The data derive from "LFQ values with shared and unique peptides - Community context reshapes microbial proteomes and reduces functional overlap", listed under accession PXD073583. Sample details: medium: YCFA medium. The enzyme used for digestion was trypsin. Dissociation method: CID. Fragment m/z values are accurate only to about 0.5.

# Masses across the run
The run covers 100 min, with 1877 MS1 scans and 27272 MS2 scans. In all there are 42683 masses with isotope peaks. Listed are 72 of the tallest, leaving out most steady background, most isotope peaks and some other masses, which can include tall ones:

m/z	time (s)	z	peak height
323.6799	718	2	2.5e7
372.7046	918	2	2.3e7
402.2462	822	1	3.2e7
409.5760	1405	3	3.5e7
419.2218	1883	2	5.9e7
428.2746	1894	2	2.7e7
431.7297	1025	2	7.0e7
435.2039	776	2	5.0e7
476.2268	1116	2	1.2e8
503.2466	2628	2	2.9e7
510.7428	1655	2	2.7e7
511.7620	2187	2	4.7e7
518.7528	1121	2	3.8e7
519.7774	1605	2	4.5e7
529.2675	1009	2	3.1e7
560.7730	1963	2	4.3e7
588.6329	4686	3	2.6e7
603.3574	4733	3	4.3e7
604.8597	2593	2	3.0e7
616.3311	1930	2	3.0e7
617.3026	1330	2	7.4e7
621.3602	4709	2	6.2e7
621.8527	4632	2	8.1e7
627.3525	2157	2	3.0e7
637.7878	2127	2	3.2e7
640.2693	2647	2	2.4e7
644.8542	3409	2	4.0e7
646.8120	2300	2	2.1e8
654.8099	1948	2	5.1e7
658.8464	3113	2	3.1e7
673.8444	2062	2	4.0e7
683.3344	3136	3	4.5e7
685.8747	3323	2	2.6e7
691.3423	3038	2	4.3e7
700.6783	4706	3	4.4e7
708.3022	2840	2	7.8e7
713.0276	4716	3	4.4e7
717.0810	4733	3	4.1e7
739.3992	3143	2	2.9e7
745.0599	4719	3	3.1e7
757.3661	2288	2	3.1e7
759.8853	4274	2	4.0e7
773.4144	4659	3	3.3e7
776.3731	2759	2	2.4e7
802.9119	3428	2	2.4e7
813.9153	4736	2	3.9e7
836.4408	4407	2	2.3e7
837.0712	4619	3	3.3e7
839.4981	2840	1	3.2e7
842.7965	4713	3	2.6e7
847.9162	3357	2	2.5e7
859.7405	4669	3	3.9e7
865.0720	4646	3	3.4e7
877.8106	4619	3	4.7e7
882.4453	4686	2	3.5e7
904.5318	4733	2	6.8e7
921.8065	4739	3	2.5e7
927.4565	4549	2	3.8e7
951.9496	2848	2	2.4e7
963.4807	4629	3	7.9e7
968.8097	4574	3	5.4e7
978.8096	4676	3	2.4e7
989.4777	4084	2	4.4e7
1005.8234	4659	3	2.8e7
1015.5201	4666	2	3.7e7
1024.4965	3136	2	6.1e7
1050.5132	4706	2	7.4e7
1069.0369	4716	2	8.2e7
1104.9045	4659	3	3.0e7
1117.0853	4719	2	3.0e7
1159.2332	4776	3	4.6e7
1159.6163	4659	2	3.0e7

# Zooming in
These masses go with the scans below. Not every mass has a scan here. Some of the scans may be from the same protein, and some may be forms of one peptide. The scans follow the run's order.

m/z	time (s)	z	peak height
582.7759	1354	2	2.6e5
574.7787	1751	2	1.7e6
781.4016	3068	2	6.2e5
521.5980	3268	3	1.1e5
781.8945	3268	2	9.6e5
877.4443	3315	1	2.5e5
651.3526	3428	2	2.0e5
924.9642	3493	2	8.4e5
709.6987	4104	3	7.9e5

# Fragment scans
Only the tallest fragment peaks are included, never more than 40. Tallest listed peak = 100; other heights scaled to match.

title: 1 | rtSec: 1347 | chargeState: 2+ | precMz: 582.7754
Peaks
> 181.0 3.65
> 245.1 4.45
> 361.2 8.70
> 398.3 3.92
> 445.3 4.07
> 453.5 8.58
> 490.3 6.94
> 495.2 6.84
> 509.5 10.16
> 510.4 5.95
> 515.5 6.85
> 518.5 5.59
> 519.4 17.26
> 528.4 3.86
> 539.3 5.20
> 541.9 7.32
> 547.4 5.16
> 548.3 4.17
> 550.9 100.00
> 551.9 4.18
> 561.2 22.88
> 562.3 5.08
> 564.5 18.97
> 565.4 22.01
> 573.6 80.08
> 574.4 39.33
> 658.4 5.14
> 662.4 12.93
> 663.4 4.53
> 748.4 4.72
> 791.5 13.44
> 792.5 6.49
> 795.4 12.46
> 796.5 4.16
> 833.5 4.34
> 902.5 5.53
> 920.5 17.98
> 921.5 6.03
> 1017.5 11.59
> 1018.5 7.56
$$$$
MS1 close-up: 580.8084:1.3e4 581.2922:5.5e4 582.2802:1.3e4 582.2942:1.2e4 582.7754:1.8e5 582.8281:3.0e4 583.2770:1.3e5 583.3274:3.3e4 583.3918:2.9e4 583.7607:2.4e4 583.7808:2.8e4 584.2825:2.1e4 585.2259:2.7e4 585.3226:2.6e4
Interpreted peaks:
ion	m/z
y3 +TLK	361.2
y4 +E	490.3
y5 +A	561.2
y6 +T	662.4
y7 +E	791.5
y8 +E	920.5
y9 +P	1017.5
y9²⁺	509.5
b2 +M[+15.9949]P	245.1
y8-H2O	902.5
precursor-H2O²⁺	573.6
y5 isotope	562.3
y6 isotope	663.4
y7 isotope	792.5
y8 isotope	921.5
Putative peptide: M[+15.9949]PEETAETLK, near certain, 99%
Source protein: Long-chain acyl-CoA synthetase (SAMN02745229_02182, A0A1M5ZE16, Butyrivibrio fibrisolvens)

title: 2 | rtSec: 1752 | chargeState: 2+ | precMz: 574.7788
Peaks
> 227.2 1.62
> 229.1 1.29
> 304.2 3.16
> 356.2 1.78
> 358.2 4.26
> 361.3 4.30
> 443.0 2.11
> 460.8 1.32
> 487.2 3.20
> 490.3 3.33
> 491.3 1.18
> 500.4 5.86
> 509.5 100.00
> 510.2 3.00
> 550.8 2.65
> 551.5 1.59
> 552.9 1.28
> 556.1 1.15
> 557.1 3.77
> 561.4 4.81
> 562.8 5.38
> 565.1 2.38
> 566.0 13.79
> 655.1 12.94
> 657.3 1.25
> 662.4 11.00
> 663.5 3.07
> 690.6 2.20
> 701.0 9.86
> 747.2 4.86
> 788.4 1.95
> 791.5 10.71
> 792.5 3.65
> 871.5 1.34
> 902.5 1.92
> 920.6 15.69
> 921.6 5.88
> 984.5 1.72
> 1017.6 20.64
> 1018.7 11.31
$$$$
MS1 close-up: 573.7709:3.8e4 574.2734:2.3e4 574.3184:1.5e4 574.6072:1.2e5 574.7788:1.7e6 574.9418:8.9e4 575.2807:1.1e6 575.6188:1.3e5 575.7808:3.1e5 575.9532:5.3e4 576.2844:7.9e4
Against scan 1, this peptide measures about 15.99 Da lighter. Recurring here: that scan's y3, y4, y5, y6, y7, y8, y9 and y9²⁺. Moved by the same mass: that scan's b2 to 229.1.
Interpreted peaks:
ion	m/z
y3 +TLK	361.3
y4 +E	490.3
y5 +A	561.4
y6 +T	662.4
y7 +E	791.5
y8 +E	920.6
y9 +P	1017.6
y9²⁺	509.5
b2 +MP	229.1
b3 +E	358.2
b4 +E	487.2
b7 +TAE	788.4
y8-H2O	902.5
y9-H2O²⁺	500.4
b9-H2O	984.5
precursor-H2O²⁺	566.0
y4 isotope	491.3
y6 isotope	663.5
y7 isotope	792.5
y8 isotope	921.6
y9 isotope	1018.7
Putative peptide: MPEETAETLK, near certain, 99%
Source protein: Long-chain acyl-CoA synthetase (SAMN02745229_02182, A0A1M5ZE16, Butyrivibrio fibrisolvens)

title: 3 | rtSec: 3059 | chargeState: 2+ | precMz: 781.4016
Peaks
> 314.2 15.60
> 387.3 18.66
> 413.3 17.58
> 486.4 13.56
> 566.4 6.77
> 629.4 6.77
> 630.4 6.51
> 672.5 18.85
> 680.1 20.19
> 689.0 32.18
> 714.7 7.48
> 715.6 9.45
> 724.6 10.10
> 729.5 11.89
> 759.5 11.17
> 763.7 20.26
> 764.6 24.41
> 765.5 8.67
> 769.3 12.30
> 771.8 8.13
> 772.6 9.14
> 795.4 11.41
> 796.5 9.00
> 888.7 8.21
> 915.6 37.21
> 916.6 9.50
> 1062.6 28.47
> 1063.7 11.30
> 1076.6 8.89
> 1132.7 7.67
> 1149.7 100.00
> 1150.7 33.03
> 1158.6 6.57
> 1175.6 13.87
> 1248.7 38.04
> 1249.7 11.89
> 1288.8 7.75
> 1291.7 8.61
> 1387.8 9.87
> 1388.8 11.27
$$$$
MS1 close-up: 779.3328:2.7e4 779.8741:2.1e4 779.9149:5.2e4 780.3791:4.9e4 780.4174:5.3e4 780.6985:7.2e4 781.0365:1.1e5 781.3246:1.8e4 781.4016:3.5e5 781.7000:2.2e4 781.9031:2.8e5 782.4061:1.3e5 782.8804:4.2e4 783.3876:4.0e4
Interpreted peaks:
ion	m/z
y3 +LVR	387.3
y4 +V	486.4
y6 +GE	672.5
y8 +EN	915.6
y9 +F	1062.6
y10 +S	1149.7
y11 +V	1248.7
y12²⁺ +Q	689.0
y13²⁺ +A	724.6
b3 +NAQ	314.2
b4 +V	413.3
b10	1076.6
b11 +V	1175.6
b12 +L	1288.8
b13 +V	1387.8
y10-NH3	1132.7
y10-H2O²⁺	566.4
y12-H2O²⁺	680.1
y13-H2O²⁺	715.6
b6-H2O	629.4
b7-NH3	759.5
b11-NH3	1158.6
precursor-H2O²⁺	772.6
y8 isotope	916.6
y9 isotope	1063.7
y10 isotope	1150.7
y11 isotope	1249.7
Putative peptide: NAQVSFENGEVLVR, near certain, 99%
Source protein: Long-chain acyl-CoA synthetase (SAMN02745229_02182, A0A1M5ZE16, Butyrivibrio fibrisolvens)

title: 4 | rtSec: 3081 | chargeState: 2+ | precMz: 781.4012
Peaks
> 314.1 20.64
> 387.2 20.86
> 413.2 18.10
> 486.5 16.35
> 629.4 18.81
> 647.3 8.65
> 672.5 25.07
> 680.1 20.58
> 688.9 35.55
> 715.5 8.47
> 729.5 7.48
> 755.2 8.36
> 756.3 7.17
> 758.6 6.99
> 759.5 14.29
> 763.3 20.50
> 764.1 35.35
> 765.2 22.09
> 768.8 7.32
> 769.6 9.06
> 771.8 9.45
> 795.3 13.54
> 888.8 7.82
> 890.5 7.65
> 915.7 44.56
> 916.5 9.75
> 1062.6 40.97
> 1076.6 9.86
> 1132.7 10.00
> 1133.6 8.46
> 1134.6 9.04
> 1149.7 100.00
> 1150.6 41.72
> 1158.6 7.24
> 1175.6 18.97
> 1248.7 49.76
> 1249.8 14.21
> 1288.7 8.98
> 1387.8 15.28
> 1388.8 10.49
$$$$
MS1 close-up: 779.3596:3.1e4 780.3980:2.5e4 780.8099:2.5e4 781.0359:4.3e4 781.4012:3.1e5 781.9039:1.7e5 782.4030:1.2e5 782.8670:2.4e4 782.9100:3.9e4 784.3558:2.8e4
The same precursor as scan 3 and at about the same time. Recurring here: that scan's y3, y4, y6, y8, y9, y10, y11 and y12²⁺.
Interpreted peaks:
ion	m/z
y3 +LVR	387.2
y4 +V	486.5
y6 +GE	672.5
y8 +EN	915.7
y9 +F	1062.6
y10 +S	1149.7
y11 +V	1248.7
y12²⁺ +Q	688.9
b3 +NAQ	314.1
b4 +V	413.2
b6 +SF	647.3
b8 +EN	890.5
b10 +GE	1076.6
b11 +V	1175.6
b12 +L	1288.7
b13 +V	1387.8
y10-NH3	1132.7
y12-H2O²⁺	680.1
y13-H2O²⁺	715.5
b6-H2O	629.4
b11-NH3	1158.6
y8 isotope	916.5
y10-NH3 isotope	1133.6
y10 isotope	1150.6
y11 isotope	1249.8
b13 isotope	1388.8
Putative peptide: NAQVSFENGEVLVR, near certain, 99%
Source protein: Long-chain acyl-CoA synthetase (SAMN02745229_02182, A0A1M5ZE16, Butyrivibrio fibrisolvens)

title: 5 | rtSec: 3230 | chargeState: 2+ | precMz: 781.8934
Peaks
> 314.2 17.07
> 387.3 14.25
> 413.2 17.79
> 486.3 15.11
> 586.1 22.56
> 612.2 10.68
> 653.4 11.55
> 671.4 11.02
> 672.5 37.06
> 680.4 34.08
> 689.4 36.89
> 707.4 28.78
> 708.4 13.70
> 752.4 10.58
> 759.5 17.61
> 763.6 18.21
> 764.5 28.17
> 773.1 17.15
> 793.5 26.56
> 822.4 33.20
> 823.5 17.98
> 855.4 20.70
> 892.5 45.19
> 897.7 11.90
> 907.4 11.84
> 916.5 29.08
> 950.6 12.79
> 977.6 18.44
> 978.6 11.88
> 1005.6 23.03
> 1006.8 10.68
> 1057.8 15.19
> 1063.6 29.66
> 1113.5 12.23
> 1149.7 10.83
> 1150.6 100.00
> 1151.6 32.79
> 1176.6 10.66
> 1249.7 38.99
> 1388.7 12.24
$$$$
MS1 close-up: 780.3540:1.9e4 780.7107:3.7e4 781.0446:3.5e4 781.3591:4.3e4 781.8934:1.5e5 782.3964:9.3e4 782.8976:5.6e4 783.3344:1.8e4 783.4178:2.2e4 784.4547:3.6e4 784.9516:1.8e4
Relative to scan 3, the neutral mass is about 0.98 Da heavier. Shared peaks include scan 3's b3, b4, y3, y4, y6 and y12²⁺.
Interpreted peaks:
ion	m/z
y3 +LVR	387.3
y4 +V	486.3
y6 +GE	672.5
y8 +EN[+0.9840]	916.5
y9 +F	1063.6
y10 +S	1150.6
y11 +V	1249.7
y12²⁺ +Q	689.4
b3 +NAQ	314.2
b4 +V	413.2
b11	1176.6
b13 +LV	1388.7
y12-H2O²⁺	680.4
b7-NH3	759.5
precursor-H2O²⁺	773.1
y10 isotope	1151.6
Putative peptide: NAQVSFEN[+0.9840]GEVLVR, near certain, 98%
Source protein: Long-chain acyl-CoA synthetase (SAMN02745229_02182, A0A1M5ZE16, Butyrivibrio fibrisolvens)

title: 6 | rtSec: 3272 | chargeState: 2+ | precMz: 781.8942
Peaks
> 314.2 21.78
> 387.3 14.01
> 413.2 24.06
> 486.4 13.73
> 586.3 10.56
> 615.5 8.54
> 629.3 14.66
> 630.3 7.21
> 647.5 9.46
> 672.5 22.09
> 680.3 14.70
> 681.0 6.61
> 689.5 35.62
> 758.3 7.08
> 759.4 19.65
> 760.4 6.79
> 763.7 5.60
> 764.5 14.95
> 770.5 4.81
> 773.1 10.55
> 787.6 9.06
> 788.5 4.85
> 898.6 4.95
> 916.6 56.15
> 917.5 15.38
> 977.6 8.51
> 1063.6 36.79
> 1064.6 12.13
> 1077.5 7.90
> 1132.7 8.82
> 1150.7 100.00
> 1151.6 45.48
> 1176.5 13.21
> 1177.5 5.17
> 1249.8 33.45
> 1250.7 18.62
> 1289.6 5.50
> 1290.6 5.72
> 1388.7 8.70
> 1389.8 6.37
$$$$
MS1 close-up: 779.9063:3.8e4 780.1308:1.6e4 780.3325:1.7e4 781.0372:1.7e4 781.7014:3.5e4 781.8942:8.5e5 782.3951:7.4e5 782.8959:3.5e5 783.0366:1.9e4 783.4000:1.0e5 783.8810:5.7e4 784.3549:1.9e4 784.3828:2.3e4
Same precursor as scan 5. The peaks in common include scan 5's y3, y4, y6, y8, y9, y10, y11 and y12²⁺.
Interpreted peaks:
ion	m/z
y3 +LVR	387.3
y4 +V	486.4
y5 +E	615.5
y6 +G	672.5
y7 +N[+0.9840]	787.6
y8 +E	916.6
y9 +F	1063.6
y10 +S	1150.7
y11 +V	1249.8
y12²⁺ +Q	689.5
b3 +NAQ	314.2
b4 +V	413.2
b6 +SF	647.5
b10	1077.5
b11 +V	1176.5
b12 +L	1289.6
b13 +V	1388.7
y7-NH3	770.5
y8-H2O	898.6
y10-H2O	1132.7
b6-H2O	629.3
b7-NH3	759.4
precursor-H2O²⁺	773.1
b7-NH3 isotope	760.4
y7 isotope	788.5
y8 isotope	917.5
y9 isotope	1064.6
y10 isotope	1151.6
b11 isotope	1177.5
y11 isotope	1250.7
b13 isotope	1389.8
Putative peptide: NAQVSFEN[+0.9840]GEVLVR, near certain, 99%
Source protein: Long-chain acyl-CoA synthetase (SAMN02745229_02182, A0A1M5ZE16, Butyrivibrio fibrisolvens)

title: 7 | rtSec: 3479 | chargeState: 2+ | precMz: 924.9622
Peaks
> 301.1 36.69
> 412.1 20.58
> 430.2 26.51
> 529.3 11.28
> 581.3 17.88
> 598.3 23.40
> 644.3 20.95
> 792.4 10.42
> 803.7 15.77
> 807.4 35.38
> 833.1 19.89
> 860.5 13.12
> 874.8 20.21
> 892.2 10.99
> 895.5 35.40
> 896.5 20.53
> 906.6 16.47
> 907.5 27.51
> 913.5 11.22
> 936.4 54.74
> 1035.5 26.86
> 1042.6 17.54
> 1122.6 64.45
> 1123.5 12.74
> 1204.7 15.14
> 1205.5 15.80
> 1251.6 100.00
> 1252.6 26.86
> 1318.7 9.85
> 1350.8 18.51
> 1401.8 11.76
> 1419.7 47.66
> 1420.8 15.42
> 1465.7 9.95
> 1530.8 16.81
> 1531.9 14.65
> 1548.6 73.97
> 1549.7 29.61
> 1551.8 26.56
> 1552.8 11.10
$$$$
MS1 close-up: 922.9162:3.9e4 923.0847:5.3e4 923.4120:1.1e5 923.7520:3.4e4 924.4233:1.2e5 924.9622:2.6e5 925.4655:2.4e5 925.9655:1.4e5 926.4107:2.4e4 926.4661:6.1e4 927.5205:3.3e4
Interpreted peaks:
ion	m/z
y3 +PGK	301.1
y4 +E	430.2
y5 +V	529.3
y6 +D	644.3
y7 +Y	807.4
y8 +E	936.4
y9 +V	1035.5
y10 +S	1122.6
y11 +E	1251.6
y12 +V	1350.8
y14 +SN	1551.8
y15²⁺ +I	833.1
b6	598.3
b9 +ESV	913.5
b10 +E	1042.6
b11 +Y	1205.5
b13 +DV	1419.7
b14 +E	1548.6
b6-NH3	581.3
b9-H2O	895.5
b13-H2O	1401.8
b14-H2O	1530.8
y10 isotope	1123.5
y11 isotope	1252.6
b13 isotope	1420.8
b14-H2O isotope	1531.9
b14 isotope	1549.7
y14 isotope	1552.8
Putative peptide: ALISNVESVEYDVEPGK, near certain, 99%
Source protein: Long-chain acyl-CoA synthetase (SAMN02745229_02182, A0A1M5ZE16, Butyrivibrio fibrisolvens)

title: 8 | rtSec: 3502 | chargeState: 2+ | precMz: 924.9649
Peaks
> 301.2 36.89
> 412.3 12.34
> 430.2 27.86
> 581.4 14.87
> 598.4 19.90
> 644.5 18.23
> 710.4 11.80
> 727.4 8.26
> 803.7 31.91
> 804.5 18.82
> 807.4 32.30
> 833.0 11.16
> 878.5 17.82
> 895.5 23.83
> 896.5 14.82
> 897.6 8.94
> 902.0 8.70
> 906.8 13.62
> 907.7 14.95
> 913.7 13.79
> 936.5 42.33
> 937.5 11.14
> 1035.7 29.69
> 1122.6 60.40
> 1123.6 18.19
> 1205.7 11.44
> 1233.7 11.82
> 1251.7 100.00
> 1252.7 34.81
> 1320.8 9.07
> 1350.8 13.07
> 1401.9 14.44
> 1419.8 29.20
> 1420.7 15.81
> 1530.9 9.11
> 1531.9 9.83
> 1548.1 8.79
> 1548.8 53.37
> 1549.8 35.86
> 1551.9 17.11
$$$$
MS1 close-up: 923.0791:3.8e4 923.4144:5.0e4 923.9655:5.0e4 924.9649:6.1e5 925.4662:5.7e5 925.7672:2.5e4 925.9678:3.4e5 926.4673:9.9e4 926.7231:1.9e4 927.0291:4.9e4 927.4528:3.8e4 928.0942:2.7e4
Same precursor as scan 7 and at about the same time. Recurring here: scan 7's y7, y8, y9, y10, y11, y12, y14 and y15²⁺.
Interpreted peaks:
ion	m/z
y3 +PGK	301.2
y4 +E	430.2
y6 +DV	644.5
y7 +Y	807.4
y8 +E	936.5
y9 +V	1035.7
y10 +S	1122.6
y11 +E	1251.7
y12 +V	1350.8
y14 +SN	1551.9
y15²⁺ +I	833.0
b6	598.4
b7 +E	727.4
b9 +SV	913.7
b11 +EY	1205.7
b12 +D	1320.8
b13 +V	1419.8
b14 +E	1548.8
y4-H2O	412.3
b6-NH3	581.4
b7-NH3	710.4
b9-H2O	895.5
b14-H2O	1530.9
b14-NH3	1531.9
y8 isotope	937.5
y10 isotope	1123.6
y11 isotope	1252.7
b13 isotope	1420.7
b14 isotope	1549.8
Putative peptide: ALISNVESVEYDVEPGK, near certain, 99%
Source protein: Long-chain acyl-CoA synthetase (SAMN02745229_02182, A0A1M5ZE16, Butyrivibrio fibrisolvens)

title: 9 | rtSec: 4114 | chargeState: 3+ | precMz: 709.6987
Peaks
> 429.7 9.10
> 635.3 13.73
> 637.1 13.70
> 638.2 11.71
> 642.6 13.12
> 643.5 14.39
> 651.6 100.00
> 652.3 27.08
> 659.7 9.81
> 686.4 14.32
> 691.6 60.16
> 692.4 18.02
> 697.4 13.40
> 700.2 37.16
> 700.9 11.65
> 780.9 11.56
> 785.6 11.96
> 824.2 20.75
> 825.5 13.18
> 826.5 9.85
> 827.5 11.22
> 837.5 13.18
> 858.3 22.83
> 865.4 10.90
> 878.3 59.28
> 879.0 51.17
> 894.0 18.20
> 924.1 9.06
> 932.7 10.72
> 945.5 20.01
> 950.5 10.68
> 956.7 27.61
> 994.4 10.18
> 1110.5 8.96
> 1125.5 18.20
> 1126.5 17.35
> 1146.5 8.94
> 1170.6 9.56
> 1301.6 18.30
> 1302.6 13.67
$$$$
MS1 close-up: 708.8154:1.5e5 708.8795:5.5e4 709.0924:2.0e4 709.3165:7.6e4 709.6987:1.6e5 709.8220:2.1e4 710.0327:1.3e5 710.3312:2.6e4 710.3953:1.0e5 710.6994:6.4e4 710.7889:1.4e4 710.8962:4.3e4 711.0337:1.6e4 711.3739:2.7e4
Interpreted peaks:
ion	m/z
y7	858.3
y7²⁺	429.7
y8 +S	945.5
y11 +ENI	1301.6
y11²⁺	651.6
y14²⁺ +SN[+0.9840]G	780.9
y15²⁺ +L	837.5
y16²⁺ +I	894.0
y17²⁺ +I	950.5
b12²⁺	635.3
y11 isotope	1302.6
Putative peptide: NLIILSN[+0.9840]GENISPEEIENK, toss-up, 60%; NLIILSNGEN[+0.9840]ISPEEIENK, long shot, 20%
Source protein: Long-chain acyl-CoA synthetase (SAMN02745229_02182, A0A1M5ZE16, Butyrivibrio fibrisolvens), if the peptide is right

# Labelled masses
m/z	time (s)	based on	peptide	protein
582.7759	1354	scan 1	M[+15.9949]PEETAETLK	Long-chain acyl-CoA synthetase (A0A1M5ZE16)
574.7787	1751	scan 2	MPEETAETLK	Long-chain acyl-CoA synthetase (A0A1M5ZE16)
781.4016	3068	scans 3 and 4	NAQVSFENGEVLVR	Long-chain acyl-CoA synthetase (A0A1M5ZE16)
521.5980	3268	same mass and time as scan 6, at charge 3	NAQVSFEN[+0.9840]GEVLVR	Long-chain acyl-CoA synthetase (A0A1M5ZE16)
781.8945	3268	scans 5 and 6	NAQVSFEN[+0.9840]GEVLVR	Long-chain acyl-CoA synthetase (A0A1M5ZE16)
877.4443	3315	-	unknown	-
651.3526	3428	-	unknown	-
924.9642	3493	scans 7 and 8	ALISNVESVEYDVEPGK	Long-chain acyl-CoA synthetase (A0A1M5ZE16)
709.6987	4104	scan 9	NLIILSN[+0.9840]GENISPEEIENK (uncertain)	Long-chain acyl-CoA synthetase (A0A1M5ZE16), if the peptide is right

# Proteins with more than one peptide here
- Scans 1, 2, 3, 4, 5, 6, 7 and 8: 3 peptides of Long-chain acyl-CoA synthetase (SAMN02745229_02182, A0A1M5ZE16, Butyrivibrio fibrisolvens). These scans cover residues 246-262, 403-416 and 427-436 of its 570 residues. Scan 9 may belong here too.